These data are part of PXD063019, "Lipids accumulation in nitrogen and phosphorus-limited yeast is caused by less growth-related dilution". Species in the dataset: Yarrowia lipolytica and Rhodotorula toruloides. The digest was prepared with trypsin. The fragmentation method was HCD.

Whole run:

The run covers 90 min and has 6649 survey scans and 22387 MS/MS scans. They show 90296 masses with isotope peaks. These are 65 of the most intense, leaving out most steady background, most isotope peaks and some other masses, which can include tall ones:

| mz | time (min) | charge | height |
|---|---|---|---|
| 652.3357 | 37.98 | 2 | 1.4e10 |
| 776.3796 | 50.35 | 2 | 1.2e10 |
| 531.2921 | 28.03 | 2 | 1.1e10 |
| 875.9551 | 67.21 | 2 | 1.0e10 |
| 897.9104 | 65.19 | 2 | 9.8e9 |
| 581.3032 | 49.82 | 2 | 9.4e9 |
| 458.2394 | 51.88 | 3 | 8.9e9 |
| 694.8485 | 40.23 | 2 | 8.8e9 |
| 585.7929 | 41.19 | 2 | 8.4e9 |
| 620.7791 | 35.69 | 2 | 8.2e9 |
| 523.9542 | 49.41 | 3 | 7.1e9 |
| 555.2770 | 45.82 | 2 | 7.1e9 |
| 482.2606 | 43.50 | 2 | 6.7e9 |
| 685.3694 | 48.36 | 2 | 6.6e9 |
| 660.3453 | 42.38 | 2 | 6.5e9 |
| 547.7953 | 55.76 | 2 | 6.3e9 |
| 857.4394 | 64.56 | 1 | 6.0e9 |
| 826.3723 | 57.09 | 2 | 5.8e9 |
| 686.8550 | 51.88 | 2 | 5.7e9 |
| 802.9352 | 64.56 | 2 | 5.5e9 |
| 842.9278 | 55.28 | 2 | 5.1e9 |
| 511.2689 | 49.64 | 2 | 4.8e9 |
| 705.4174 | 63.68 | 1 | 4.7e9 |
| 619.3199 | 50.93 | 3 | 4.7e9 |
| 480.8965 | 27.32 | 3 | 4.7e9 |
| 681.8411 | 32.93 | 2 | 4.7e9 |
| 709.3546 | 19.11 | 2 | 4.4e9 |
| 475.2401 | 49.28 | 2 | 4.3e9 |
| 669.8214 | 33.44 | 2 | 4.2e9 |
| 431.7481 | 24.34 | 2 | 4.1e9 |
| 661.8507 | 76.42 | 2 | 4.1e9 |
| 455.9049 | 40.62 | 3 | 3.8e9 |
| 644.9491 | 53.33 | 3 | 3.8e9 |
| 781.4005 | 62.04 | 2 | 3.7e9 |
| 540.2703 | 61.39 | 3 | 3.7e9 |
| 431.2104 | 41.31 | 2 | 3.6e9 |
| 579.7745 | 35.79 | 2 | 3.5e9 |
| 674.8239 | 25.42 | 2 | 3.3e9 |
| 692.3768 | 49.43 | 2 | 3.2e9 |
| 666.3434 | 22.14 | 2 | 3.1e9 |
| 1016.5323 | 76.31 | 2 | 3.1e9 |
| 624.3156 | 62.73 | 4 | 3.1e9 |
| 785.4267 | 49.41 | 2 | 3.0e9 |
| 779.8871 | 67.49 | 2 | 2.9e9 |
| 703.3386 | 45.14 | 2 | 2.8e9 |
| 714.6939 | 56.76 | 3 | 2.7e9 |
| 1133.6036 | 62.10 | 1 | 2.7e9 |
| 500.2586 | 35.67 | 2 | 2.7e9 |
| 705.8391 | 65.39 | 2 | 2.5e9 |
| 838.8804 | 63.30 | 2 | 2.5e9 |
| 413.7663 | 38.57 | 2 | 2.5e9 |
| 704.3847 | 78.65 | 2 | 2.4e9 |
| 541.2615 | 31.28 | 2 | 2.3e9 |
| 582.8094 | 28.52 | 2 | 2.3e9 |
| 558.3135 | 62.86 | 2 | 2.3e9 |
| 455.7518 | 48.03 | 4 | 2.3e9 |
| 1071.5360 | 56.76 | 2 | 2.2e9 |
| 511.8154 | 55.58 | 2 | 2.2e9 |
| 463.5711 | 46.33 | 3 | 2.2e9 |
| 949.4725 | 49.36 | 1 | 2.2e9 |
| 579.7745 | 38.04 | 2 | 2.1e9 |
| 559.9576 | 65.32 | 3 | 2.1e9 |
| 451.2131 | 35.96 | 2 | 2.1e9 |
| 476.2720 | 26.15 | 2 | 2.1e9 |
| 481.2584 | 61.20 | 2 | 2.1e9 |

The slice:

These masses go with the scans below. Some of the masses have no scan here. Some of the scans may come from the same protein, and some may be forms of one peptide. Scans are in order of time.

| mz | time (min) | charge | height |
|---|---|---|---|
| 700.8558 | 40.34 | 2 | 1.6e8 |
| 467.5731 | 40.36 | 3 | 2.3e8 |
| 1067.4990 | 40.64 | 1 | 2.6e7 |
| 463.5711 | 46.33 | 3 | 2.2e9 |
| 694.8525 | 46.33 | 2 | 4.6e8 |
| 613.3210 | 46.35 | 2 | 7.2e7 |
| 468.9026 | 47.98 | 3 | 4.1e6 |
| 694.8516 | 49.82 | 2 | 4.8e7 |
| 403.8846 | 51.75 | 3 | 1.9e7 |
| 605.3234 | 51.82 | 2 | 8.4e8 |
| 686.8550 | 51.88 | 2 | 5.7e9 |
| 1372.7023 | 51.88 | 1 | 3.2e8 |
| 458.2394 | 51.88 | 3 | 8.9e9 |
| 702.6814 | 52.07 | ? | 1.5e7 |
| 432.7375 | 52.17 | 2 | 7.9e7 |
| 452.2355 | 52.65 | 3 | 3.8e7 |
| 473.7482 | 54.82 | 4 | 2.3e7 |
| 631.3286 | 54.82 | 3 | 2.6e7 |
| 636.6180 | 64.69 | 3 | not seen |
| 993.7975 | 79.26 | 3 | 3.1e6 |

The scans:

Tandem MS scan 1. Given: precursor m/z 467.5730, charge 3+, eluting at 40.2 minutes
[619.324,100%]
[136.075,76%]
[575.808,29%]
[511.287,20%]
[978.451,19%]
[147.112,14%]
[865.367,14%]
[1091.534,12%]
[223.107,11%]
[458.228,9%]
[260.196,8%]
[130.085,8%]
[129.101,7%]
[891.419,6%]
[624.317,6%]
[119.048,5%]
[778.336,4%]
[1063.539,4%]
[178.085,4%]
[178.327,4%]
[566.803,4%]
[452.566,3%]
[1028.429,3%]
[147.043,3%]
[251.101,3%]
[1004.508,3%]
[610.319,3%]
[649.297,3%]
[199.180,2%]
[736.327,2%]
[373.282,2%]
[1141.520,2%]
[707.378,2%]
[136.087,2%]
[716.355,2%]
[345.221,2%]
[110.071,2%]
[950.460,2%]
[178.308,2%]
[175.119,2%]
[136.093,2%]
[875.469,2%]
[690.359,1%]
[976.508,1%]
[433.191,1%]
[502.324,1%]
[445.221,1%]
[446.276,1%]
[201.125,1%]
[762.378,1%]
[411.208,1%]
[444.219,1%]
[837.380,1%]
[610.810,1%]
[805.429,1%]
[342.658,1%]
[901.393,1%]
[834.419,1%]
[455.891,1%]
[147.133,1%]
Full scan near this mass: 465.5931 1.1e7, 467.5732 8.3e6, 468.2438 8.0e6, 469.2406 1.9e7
Assignments:
y1+ 147.112
y2+ 260.196
y3+ 373.282
y4+ 502.324
y8++ 511.287
y9++ 575.808
y10++ 619.324
b2+ 251.101
b8+ 1028.429
b9+ 1141.520
y1-H2O+ 129.101
y1-NH3+ 130.085
y9-H2O++ 566.803
y10-H2O++ 610.319
y10-NH3++ 610.810
a2+ 223.107
int. SEAR 444.219
immonium Y 136.075
First choice: YSEARYEEIIK
Match confidence: firm
From: Elongation factor 1-alpha (AAT19DRAFT_12693, A0A2T0AH02)

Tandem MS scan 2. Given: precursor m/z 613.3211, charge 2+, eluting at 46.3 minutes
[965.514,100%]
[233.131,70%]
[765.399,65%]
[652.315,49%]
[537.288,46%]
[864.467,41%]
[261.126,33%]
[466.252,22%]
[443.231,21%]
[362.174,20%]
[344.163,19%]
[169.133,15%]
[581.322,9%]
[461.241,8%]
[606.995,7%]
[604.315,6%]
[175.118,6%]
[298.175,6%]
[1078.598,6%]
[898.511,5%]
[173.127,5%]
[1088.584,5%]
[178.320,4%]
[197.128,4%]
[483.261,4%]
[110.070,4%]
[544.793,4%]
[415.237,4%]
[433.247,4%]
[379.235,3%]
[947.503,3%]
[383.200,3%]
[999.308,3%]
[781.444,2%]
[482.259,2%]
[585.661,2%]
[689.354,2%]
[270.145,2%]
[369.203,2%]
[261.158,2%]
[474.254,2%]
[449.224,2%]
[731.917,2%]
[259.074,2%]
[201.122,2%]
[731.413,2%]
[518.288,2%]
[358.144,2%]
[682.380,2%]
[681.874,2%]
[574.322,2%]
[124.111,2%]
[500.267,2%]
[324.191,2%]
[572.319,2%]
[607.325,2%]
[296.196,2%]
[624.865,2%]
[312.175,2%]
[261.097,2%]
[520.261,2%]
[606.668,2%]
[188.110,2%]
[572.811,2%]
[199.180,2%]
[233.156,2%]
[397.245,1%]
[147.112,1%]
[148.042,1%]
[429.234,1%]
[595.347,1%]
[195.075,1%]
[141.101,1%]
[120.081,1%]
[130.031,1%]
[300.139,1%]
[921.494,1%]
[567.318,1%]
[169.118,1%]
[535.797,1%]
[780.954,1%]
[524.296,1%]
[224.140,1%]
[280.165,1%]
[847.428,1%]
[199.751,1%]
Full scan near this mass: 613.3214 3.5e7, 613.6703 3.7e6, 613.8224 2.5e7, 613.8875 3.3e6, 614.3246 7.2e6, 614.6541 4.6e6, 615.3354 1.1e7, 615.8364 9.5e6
Assignments:
y1+ 175.118
y2+ 312.175
y4+ 466.252
y5+ 537.288
y6+ 652.315
y7+ 765.399
y7++ 383.200
y8+ 864.467
y9+ 965.514
y9++ 483.261
y10+ 1078.598
b2+ 261.126
b3+ 362.174
b4+ 461.241
b5+ 574.322
b6+ 689.354
y4-NH3+ 449.224
y5-NH3+ 520.261
y9-H2O+ 947.503
y9-H2O++ 474.254
b2-CH4SO+ 197.128
b3-CH4SO+ 298.175
b3-H2O+ 344.163
b4-CH4SO+ 397.245
b4-H2O+ 443.231
a2+ 233.131
a4+ 433.247
prec-CH4SO++ 581.322
prec-H2O++ 604.315
int. TV-CO 173.127
int. TV 201.122
int. TVID 429.234
immonium H 110.070
First choice: M(+15.99)ITVIDAPGHR
Match confidence: firm
From: Elongation factor 1-alpha (AAT19DRAFT_12693, A0A2T0AH02)

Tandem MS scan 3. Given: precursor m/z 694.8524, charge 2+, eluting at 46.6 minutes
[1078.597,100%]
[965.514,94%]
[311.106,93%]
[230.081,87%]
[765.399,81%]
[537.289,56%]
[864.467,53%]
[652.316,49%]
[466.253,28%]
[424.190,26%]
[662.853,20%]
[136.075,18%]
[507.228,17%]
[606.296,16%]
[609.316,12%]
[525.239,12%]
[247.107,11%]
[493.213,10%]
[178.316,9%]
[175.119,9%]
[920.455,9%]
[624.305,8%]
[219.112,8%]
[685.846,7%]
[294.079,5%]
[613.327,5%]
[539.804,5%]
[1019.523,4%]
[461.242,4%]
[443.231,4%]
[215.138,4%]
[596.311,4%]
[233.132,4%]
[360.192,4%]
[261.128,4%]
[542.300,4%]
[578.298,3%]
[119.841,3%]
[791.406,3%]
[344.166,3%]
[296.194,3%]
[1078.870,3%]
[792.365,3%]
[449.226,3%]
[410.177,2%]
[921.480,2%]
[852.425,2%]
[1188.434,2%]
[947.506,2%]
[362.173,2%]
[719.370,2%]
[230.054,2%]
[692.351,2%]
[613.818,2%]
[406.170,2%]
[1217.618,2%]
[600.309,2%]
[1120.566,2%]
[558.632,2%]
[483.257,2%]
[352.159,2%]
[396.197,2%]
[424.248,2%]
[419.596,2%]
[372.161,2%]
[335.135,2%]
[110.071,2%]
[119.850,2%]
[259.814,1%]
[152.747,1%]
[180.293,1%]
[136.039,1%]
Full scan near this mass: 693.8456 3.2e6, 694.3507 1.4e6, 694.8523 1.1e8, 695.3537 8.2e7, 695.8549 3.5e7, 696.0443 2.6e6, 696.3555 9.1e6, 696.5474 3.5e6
Against scan 2, this peptide measures about 163.06 Da heavier. The two peak together, so the shorter may have broken off the longer in the ion source. The peaks in common include scan 2's y4+, y5+, y6+, y7+, y8+, y9+, y9++ and y10+. Shifted by that mass: scan 2's b2+ to 424.190 (b3+ here), b3+ to 525.239 (b4+ here), b4+ to 624.305 (b5+ here), b6+ to 852.425 (b7+ here).
Assignments:
y1+ 175.119
y4+ 466.253
y5+ 537.289
y6+ 652.316
y7+ 765.399
y8+ 864.467
y9+ 965.514
y9++ 483.257
y10+ 1078.597
y10++ 539.804
y11++ 613.327
b2+ 311.106
b3+ 424.190
b4+ 525.239
b5+ 624.305
b7+ 852.425
y4-NH3+ 449.226
y9-H2O+ 947.506
b2-CH4SO+ 247.107
b3-CH4SO+ 360.192
b4-CH4SO+ 461.242
b4-H2O+ 507.228
b5-H2O+ 606.296
a3+ 396.197
a5+ 596.311
prec-CH4SO++ 662.853
prec-H2O++ 685.846
int. IT 215.138
int. M(+15.99)I-CO 233.132
int. M(+15.99)I 261.128
int. M(+15.99)IT-H2O 344.166
int. M(+15.99)IT 362.173
immonium H 110.071
immonium Y 136.075
First choice: YM(+15.99)ITVIDAPGHR
Match confidence: firm
From: Elongation factor 1-alpha (AAT19DRAFT_12693, A0A2T0AH02)
Probable second peptide in the scan: GNPTVEVDVTTEK/2 at m/z 694.85, with y8+ 920.455, y9+ 1019.523, y10+ 1120.566, y11+ 1217.618

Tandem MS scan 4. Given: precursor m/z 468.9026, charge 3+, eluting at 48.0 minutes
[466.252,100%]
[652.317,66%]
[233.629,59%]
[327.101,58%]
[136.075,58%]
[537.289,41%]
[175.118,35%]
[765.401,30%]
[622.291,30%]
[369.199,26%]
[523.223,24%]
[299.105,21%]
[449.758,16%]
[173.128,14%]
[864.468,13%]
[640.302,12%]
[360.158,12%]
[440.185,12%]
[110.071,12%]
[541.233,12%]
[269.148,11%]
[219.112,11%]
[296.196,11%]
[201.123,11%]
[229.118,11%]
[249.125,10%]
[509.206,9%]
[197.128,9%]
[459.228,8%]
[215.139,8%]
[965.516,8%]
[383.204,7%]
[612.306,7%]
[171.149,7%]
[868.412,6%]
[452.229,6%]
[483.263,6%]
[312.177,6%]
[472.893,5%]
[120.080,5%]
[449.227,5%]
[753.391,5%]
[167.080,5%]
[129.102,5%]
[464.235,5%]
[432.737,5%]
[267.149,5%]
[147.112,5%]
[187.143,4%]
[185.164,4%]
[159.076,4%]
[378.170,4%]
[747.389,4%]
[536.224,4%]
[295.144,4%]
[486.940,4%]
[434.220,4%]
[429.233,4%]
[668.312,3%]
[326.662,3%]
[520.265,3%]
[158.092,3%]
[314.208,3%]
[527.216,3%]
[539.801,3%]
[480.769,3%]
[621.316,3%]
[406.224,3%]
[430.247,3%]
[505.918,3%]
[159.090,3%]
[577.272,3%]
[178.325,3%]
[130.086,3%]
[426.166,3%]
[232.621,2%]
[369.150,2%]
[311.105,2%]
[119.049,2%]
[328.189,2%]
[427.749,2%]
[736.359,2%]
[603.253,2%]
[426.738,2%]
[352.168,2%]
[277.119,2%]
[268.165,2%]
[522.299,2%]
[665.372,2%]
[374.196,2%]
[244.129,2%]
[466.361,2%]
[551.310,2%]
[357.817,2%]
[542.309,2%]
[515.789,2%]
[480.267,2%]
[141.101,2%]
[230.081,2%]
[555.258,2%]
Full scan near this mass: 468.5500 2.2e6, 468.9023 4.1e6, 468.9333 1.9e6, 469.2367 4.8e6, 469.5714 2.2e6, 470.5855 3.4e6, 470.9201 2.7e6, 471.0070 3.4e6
Against scan 3, this peptide measures about 16.00 Da heavier. The peaks in common include scan 3's y4+, y5+, y6+, y7+, y8+, y9+, y9++ and y10++. Moved by the same mass: that scan's b2+ to 327.101, b3+ to 440.185, b4+ to 541.233, b5+ to 640.302, b7+ to 868.412.
Assignments:
y1+ 175.118
y2+ 312.177
y3+ 369.199
y4+ 466.252
y4++ 233.629
y5+ 537.289
y5++ 269.148
y6+ 652.317
y6++ 326.662
y7+ 765.401
y7++ 383.204
y8+ 864.468
y8++ 432.737
y9+ 965.516
y9++ 483.263
y10++ 539.801
y11++ 621.316
b2+ 327.101
b3+ 440.185
b4+ 541.233
b5+ 640.302
b6+ 753.391
b7+ 868.412
y1-NH3+ 158.092
y4-NH3+ 449.227
y5-NH3+ 520.265
y7-H2O+ 747.389
y7-H2O++ 374.196
b4-H2O+ 523.223
b5-H2O+ 622.291
a2+ 299.105
a5+ 612.306
int. TV-CO 173.128
int. IT-CO 187.143
int. IT-H2O 197.128
int. TV 201.123
int. IT 215.139
int. ID 229.118
int. ITV-H2O 296.196
int. ITV 314.208
int. VID 328.189
int. M(+31.99)IT-H2O 360.158
int. M(+31.99)IT 378.170
int. TVID 429.233
immonium H 110.071
immonium Y 136.075
First choice: YM(+31.99)ITVIDAPGHR
Match confidence: good
From: Elongation factor 1-alpha (AAT19DRAFT_12693, A0A2T0AH02)

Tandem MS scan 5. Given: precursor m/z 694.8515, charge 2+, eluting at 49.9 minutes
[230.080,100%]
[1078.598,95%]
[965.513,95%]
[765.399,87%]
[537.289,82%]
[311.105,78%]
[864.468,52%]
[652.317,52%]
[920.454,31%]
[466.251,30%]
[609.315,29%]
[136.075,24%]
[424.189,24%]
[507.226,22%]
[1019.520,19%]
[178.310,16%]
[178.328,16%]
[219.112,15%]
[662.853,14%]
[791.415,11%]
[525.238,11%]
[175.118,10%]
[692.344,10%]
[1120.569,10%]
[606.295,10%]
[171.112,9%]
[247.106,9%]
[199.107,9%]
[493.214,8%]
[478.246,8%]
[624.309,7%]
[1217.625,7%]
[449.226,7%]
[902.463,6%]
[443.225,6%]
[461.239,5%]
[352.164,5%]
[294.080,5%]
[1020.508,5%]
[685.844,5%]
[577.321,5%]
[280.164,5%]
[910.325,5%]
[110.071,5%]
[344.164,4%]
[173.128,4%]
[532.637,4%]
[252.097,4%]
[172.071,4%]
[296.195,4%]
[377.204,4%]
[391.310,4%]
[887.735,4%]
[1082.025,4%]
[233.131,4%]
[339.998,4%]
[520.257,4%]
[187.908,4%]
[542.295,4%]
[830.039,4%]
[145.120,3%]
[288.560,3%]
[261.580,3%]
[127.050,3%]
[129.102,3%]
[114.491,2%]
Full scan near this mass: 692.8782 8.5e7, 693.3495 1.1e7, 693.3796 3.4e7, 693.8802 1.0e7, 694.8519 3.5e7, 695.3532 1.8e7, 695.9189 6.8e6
The same precursor as scan 3, but 3 min later. Shared peaks include that scan's y1+, y4+, y5+, y6+, y7+, y8+, y9+ and y10+.
Assignments:
y1+ 175.118
y4+ 466.251
y5+ 537.289
y6+ 652.317
y7+ 765.399
y8+ 864.468
y9+ 965.513
y10+ 1078.598
b2+ 311.105
b3+ 424.189
b4+ 525.238
b5+ 624.309
b9+ 1020.508
y4-NH3+ 449.226
y5-NH3+ 520.257
b2-CH4SO+ 247.106
b4-CH4SO+ 461.239
b4-H2O+ 507.226
b5-H2O+ 606.295
prec-CH4SO++ 662.853
prec-H2O++ 685.844
immonium H 110.071
immonium Y 136.075
First choice: YM(+15.99)ITVIDAPGHR
Match confidence: firm
From: Elongation factor 1-alpha (AAT19DRAFT_12693, A0A2T0AH02)

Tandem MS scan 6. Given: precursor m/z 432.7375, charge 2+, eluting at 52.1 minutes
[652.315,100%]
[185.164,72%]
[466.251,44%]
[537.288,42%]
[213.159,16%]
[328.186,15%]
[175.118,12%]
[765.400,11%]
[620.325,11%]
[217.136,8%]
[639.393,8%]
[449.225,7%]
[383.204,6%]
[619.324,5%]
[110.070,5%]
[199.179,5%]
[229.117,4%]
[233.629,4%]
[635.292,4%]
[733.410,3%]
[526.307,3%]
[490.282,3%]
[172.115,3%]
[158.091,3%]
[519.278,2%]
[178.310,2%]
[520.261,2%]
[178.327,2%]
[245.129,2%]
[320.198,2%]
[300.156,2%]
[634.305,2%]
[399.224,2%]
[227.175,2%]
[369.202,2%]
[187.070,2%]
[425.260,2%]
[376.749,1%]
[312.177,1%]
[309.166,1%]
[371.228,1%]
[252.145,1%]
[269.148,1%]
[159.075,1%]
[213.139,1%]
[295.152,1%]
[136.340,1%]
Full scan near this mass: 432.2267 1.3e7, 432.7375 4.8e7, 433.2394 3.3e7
Relative to scan 2, the neutral mass is about 361.17 Da lighter. Recurring here: that scan's y1+, y2+, y4+, y5+, y6+, y7+ and y7++. Moved by the same mass: scan 2's b5+ to 213.159 (b2+ here), b6+ to 328.186 (b3+ here).
Assignments:
y1+ 175.118
y2+ 312.177
y3+ 369.202
y4+ 466.251
y4++ 233.629
y5+ 537.288
y5++ 269.148
y6+ 652.315
y7+ 765.400
y7++ 383.204
b2+ 213.159
b3+ 328.186
b4+ 399.224
y1-NH3+ 158.091
y2-NH3+ 295.152
y4-NH3+ 449.225
y5-NH3+ 520.261
y6-H2O+ 634.305
y6-NH3+ 635.292
a2+ 185.164
a4+ 371.228
int. DA-CO 159.075
int. DA 187.070
int. ID 229.117
int. IDA 300.156
immonium H 110.070
First choice: VIDAPGHR
Match confidence: firm
From: Elongation factor 1-alpha (AAT19DRAFT_12693, A0A2T0AH02)

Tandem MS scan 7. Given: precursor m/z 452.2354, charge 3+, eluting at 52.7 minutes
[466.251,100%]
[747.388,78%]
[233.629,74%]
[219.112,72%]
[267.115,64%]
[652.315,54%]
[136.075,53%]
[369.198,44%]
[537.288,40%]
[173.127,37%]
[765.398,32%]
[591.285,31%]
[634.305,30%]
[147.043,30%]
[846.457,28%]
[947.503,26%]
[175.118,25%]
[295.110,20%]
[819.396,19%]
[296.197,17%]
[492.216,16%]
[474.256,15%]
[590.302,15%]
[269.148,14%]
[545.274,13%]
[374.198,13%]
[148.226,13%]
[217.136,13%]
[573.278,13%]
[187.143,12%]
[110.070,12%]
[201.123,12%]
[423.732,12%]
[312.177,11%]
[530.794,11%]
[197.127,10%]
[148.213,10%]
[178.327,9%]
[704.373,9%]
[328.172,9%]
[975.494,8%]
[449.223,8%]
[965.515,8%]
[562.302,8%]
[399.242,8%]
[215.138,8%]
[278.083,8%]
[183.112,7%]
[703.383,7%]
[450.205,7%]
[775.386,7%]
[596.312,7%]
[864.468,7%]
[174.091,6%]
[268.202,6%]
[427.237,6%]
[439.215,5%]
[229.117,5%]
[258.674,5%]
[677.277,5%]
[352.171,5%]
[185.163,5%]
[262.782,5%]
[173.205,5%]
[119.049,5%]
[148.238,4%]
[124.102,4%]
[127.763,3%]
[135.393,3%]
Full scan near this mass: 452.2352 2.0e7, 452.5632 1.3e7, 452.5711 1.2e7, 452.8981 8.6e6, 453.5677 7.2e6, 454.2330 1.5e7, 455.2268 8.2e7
Assignments: none
First choice: not identified

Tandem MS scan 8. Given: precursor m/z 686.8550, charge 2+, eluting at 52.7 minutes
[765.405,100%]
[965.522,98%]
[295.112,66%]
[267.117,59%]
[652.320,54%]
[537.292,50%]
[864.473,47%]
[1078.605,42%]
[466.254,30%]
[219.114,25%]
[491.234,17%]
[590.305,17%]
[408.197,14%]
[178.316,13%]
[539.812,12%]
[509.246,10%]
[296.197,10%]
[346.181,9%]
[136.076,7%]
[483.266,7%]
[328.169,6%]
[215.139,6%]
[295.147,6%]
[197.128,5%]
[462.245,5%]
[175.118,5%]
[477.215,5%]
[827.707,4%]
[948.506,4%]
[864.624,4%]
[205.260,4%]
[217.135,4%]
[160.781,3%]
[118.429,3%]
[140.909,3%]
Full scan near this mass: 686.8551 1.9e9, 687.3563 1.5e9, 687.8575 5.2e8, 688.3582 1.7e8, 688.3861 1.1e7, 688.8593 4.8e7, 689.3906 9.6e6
Compared with scan 5, this peptide measures about 15.99 Da lighter. Recurring here: that scan's y1+, y4+, y5+, y6+, y7+, y8+, y9+ and y10+. Shifted by that mass: that scan's b2+ to 295.112, b3+ to 408.197, b4+ to 509.246.
Assignments:
y1+ 175.118
y4+ 466.254
y5+ 537.292
y6+ 652.320
y7+ 765.405
y8+ 864.473
y9+ 965.522
y9++ 483.266
y10+ 1078.605
y10++ 539.812
b2+ 295.112
b3+ 408.197
b4+ 509.246
b4-H2O+ 491.234
b5-H2O+ 590.305
a2+ 267.117
int. IT-H2O 197.128
int. IT 215.139
int. MIT-H2O 328.169
int. MIT 346.181
immonium Y 136.076
First choice: YMITVIDAPGHR
Match confidence: firm
From: Elongation factor 1-alpha (AAT19DRAFT_12693, A0A2T0AH02)

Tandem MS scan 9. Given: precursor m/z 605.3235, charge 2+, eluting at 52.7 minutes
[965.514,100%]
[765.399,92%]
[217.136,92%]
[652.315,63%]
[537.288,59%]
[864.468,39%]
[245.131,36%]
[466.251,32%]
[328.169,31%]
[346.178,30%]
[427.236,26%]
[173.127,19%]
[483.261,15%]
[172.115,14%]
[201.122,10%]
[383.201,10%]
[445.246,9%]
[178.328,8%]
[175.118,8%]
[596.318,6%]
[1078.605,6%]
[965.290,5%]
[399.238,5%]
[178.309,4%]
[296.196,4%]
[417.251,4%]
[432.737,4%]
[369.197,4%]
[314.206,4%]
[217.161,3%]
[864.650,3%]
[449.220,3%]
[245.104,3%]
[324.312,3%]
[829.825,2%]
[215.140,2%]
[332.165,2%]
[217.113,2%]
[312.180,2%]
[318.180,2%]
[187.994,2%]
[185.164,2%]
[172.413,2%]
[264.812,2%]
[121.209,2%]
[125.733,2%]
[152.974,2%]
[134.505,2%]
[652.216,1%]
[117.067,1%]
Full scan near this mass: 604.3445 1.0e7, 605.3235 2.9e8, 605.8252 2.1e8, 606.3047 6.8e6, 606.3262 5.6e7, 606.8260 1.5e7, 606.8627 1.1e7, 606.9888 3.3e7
Compared with scan 2, this peptide measures about 16.00 Da lighter. Shared peaks include scan 2's y5+, y6+, y7+, y7++, y8+, y9+, y9++ and y10+. Moved by the same mass: scan 2's b2+ to 245.131, b3+ to 346.178, b4+ to 445.246.
Assignments:
y1+ 175.118
y2+ 312.180
y3+ 369.197
y4+ 466.251
y5+ 537.288
y6+ 652.315
y7+ 765.399
y7++ 383.201
y8+ 864.468
y8++ 432.737
y9+ 965.514
y9++ 483.261
y10+ 1078.605
b2+ 245.131
b3+ 346.178
b4+ 445.246
y4-NH3+ 449.220
b3-H2O+ 328.169
b4-H2O+ 427.236
a2+ 217.136
a3+ 318.180
a4+ 417.251
prec-H2O++ 596.318
int. TV-CO 173.127
int. TV 201.122
int. IT 215.140
int. ITV-H2O 296.196
int. ITV 314.206
First choice: MITVIDAPGHR
Match confidence: firm
From: Elongation factor 1-alpha (AAT19DRAFT_12693, A0A2T0AH02)

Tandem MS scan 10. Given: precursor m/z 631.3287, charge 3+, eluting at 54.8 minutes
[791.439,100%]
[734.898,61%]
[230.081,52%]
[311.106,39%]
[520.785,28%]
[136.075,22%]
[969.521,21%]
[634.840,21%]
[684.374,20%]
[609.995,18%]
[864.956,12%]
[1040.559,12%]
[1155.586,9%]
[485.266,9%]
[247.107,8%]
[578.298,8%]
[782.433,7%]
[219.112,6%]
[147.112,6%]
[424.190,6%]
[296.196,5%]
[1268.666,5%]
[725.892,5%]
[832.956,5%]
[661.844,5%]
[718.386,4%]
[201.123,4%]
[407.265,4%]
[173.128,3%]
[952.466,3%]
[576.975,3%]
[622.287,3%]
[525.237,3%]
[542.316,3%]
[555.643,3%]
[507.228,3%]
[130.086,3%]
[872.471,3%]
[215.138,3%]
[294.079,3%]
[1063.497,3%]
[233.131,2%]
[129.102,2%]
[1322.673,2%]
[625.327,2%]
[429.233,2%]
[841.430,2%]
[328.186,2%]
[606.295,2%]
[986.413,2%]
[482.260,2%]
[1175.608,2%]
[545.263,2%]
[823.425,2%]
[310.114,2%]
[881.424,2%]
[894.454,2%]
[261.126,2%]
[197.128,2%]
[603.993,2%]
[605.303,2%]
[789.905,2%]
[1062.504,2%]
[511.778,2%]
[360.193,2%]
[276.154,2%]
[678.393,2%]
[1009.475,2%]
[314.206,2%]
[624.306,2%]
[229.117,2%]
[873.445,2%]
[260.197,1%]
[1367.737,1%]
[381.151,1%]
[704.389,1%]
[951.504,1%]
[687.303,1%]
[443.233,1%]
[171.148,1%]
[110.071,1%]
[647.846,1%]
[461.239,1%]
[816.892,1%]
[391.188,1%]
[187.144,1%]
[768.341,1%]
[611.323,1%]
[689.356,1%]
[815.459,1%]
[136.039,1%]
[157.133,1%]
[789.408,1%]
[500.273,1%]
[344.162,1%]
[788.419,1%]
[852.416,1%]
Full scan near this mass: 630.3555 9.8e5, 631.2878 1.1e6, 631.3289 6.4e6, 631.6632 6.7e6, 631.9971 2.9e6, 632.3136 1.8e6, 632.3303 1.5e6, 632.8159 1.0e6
Compared with scan 3, the neutral mass is about 503.27 Da heavier. The peaks in common include scan 3's b2+, b3+, b4+, b5+ and b7+. Moved by the same mass: scan 3's y1+ to 678.393 (y5+ here), y4+ to 969.521 (y8+ here), y5+ to 1040.559 (y9+ here), y6+ to 1155.586 (y10+ here), y7+ to 1268.666 (y11+ here).
Assignments:
y1+ 147.112
y2+ 260.197
y3+ 407.265
y5+ 678.393
y6+ 815.459
y7+ 872.471
y8+ 969.521
y8++ 485.266
y9+ 1040.559
y9++ 520.785
y10+ 1155.586
y10++ 578.298
y11+ 1268.666
y11++ 634.840
y12+ 1367.737
y12++ 684.374
y13++ 734.898
y14++ 791.439
y15++ 864.956
y15+++ 576.975
b2+ 311.106
b3+ 424.190
b4+ 525.237
b5+ 624.306
b7+ 852.416
b14++ 816.892
y1-H2O+ 129.102
y1-NH3+ 130.086
y9-H2O++ 511.778
y13-H2O++ 725.892
y14-H2O++ 782.433
y15-CH4SO++ 832.956
b2-CH4SO+ 247.107
b3-CH4SO+ 360.193
b4-CH4SO+ 461.239
b4-H2O+ 507.228
b5-H2O+ 606.295
b7-CH4SO+ 788.419
prec-CH4SO+++ 609.995
prec-H2O+++ 625.327
int. TV-CO 173.128
int. IT-CO 187.144
int. IT-H2O 197.128
int. TV 201.123
int. IT 215.138
int. ID 229.117
int. M(+15.99)I-CO 233.131
int. M(+15.99)I 261.126
int. ITV-H2O 296.196
int. ITV 314.206
int. VID 328.186
int. TVID 429.233
immonium H 110.071
immonium Y 136.075
First choice: YM(+15.99)ITVIDAPGHRDFIK
Match confidence: firm
From: Elongation factor 1-alpha (AAT19DRAFT_12693, A0A2T0AH02)

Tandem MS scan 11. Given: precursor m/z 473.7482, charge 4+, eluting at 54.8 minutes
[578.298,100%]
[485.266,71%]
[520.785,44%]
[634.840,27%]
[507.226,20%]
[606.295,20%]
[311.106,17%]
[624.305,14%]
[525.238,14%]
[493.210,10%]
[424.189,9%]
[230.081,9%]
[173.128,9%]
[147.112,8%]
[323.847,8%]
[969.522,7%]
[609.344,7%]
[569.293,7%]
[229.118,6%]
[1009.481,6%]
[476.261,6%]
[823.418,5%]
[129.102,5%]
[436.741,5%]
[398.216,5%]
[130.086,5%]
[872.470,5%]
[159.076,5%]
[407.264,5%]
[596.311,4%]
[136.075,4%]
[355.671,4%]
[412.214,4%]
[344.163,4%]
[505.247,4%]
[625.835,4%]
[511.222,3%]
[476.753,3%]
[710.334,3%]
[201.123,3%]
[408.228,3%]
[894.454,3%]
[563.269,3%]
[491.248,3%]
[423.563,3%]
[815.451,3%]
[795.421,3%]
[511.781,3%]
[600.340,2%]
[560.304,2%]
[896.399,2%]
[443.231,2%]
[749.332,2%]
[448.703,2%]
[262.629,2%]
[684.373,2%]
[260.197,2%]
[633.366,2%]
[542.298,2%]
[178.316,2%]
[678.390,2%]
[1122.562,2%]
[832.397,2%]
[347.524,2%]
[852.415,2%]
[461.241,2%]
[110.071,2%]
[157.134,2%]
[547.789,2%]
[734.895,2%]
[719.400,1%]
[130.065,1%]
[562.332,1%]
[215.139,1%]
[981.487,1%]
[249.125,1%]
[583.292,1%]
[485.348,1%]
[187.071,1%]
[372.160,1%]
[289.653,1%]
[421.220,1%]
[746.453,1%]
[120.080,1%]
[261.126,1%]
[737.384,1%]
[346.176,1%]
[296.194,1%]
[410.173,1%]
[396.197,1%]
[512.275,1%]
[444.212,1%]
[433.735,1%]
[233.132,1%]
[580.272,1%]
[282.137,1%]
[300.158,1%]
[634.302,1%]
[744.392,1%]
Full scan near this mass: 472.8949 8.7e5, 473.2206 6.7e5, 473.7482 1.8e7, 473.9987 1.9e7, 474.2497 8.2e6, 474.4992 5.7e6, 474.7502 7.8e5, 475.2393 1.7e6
The same neutral mass as scan 10, at another charge and at about the same time. Recurring here: that scan's y7+, y8+, y8++, y9++, y10++, y11++, y12++ and y13++.
Assignments:
y1+ 147.112
y2+ 260.197
y3+ 407.264
y5+ 678.390
y6+ 815.451
y6++ 408.228
y7+ 872.470
y7++ 436.741
y8+ 969.522
y8++ 485.266
y8+++ 323.847
y9++ 520.785
y9+++ 347.524
y10++ 578.298
y11++ 634.840
y11+++ 423.563
y12++ 684.373
y13++ 734.895
b2+ 311.106
b3+ 424.189
b4+ 525.238
b5+ 624.305
b6+ 737.384
b7+ 852.415
y1-H2O+ 129.102
y1-NH3+ 130.086
y8-H2O++ 476.261
y8-NH3++ 476.753
y9-H2O++ 511.781
y9-NH3++ 512.275
y10-H2O++ 569.293
y11-H2O++ 625.835
b4-CH4SO+ 461.241
b4-H2O+ 507.226
b5-CH4SO+ 560.304
b5-H2O+ 606.295
a3+ 396.197
a5+ 596.311
int. DA-CO 159.076
int. TV-CO 173.128
int. DA 187.071
int. TV 201.123
int. IT 215.139
int. ID 229.118
int. M(+15.99)I-CO 233.132
int. M(+15.99)I 261.126
int. PGHRD 563.269
int. PGHRDF 710.334
immonium H 110.071
immonium F 120.080
immonium Y 136.075
First choice: YM(+15.99)ITVIDAPGHRDFIK
Match confidence: firm
From: Elongation factor 1-alpha (AAT19DRAFT_12693, A0A2T0AH02)

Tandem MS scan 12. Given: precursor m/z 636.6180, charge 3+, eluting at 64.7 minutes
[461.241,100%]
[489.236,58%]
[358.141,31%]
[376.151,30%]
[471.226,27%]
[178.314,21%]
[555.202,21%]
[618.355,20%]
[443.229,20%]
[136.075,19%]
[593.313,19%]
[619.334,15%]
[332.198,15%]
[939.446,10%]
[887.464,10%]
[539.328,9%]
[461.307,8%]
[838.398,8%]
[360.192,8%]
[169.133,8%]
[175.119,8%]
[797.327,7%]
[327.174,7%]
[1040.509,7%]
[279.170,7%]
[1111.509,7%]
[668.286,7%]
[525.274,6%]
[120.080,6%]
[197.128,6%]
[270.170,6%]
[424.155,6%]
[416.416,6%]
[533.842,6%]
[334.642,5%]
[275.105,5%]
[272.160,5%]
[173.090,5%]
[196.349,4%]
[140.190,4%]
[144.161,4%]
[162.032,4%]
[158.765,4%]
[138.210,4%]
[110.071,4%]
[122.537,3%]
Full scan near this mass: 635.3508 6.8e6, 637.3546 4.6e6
Assignments:
y4+ 593.313
y6+ 838.398
y7+ 939.446
b5+ 555.202
b6+ 668.286
b7+ 797.327
immonium H 110.071
immonium Y 136.075
First choice: HGDNMIEATTNMPWYK
Match confidence: good
From: Elongation factor 1-alpha (AAT19DRAFT_12693, A0A2T0AH02)

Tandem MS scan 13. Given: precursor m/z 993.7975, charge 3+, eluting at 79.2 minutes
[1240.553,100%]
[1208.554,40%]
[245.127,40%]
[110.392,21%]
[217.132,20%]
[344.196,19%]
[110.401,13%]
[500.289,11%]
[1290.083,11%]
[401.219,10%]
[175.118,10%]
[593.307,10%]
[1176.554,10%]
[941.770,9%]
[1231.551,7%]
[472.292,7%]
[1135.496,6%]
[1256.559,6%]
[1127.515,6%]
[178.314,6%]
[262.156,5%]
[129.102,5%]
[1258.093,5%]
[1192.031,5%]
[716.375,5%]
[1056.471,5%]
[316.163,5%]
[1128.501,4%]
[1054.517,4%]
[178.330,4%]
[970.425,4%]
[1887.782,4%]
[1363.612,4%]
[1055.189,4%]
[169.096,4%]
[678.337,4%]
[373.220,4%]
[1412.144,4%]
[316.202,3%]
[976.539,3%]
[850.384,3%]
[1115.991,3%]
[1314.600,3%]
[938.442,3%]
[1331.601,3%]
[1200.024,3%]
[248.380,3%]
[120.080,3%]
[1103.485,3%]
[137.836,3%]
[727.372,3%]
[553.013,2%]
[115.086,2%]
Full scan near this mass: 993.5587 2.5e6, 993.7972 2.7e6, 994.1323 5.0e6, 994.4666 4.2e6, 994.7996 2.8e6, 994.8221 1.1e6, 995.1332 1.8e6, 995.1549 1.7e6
Assignments:
y4+ 593.307
y8+ 1056.471
y9+ 1127.515
y10+ 1256.559
y16++ 970.425
y19++ 1135.496
y20++ 1192.031
y21++ 1240.553
y22++ 1290.083
y23++ 1363.612
y24++ 1412.144
y24+++ 941.770
b4+ 401.219
b5+ 500.289
y19-CH4SO++ 1103.485
y21-CH4SO++ 1208.554
y21-H2O++ 1231.551
y22-CH4SO++ 1258.093
a2+ 129.102
a4+ 373.220
a5+ 472.292
int. PF-CO 217.132
int. PF 245.127
int. VPF 344.196
int. PISGWH 678.337
immonium F 120.080
First choice: GVPFVPISGWHGDNM(+15.99)IEATTNM(+15.99)PWYK
Match confidence: good
From: Elongation factor 1-alpha (AAT19DRAFT_12693, A0A2T0AH02)

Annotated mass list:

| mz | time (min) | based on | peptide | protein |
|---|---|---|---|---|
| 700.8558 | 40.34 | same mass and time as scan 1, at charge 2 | YSEARYEEIIK | Elongation factor 1-alpha (A0A2T0AH02) |
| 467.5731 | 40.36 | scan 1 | YSEARYEEIIK | Elongation factor 1-alpha (A0A2T0AH02) |
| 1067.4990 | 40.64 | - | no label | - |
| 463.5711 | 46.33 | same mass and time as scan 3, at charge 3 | YM(+15.99)ITVIDAPGHR | Elongation factor 1-alpha (A0A2T0AH02) |
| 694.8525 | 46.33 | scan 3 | YM(+15.99)ITVIDAPGHR | Elongation factor 1-alpha (A0A2T0AH02) |
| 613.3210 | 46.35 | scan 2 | M(+15.99)ITVIDAPGHR | Elongation factor 1-alpha (A0A2T0AH02) |
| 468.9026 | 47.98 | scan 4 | YM(+31.99)ITVIDAPGHR | Elongation factor 1-alpha (A0A2T0AH02) |
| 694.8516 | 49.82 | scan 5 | YM(+15.99)ITVIDAPGHR | Elongation factor 1-alpha (A0A2T0AH02) |
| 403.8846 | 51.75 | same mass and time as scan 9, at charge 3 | MITVIDAPGHR | Elongation factor 1-alpha (A0A2T0AH02) |
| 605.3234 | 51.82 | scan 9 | MITVIDAPGHR | Elongation factor 1-alpha (A0A2T0AH02) |
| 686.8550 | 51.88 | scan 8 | YMITVIDAPGHR | Elongation factor 1-alpha (A0A2T0AH02) |
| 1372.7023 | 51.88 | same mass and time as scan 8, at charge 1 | YMITVIDAPGHR | Elongation factor 1-alpha (A0A2T0AH02) |
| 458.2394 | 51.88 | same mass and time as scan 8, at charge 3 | YMITVIDAPGHR | Elongation factor 1-alpha (A0A2T0AH02) |
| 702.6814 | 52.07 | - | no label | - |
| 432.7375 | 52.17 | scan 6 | VIDAPGHR | Elongation factor 1-alpha (A0A2T0AH02) |
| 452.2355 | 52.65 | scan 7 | no label | - |
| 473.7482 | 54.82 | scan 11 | YM(+15.99)ITVIDAPGHRDFIK | Elongation factor 1-alpha (A0A2T0AH02) |
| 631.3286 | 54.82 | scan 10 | YM(+15.99)ITVIDAPGHRDFIK | Elongation factor 1-alpha (A0A2T0AH02) |
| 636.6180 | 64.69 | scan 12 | HGDNMIEATTNMPWYK | Elongation factor 1-alpha (A0A2T0AH02) |
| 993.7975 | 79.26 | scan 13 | GVPFVPISGWHGDNM(+15.99)IEATTNM(+15.99)PWYK | Elongation factor 1-alpha (A0A2T0AH02) |

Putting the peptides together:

- Scans 1, 2, 3, 4, 5, 6, 8, 9, 10, 11, 12 and 13: 7 peptides of Elongation factor 1-alpha (AAT19DRAFT_12693, A0A2T0AH02). These scans cover residues 85-100, 160-170 and 185-210 of its 461 residues.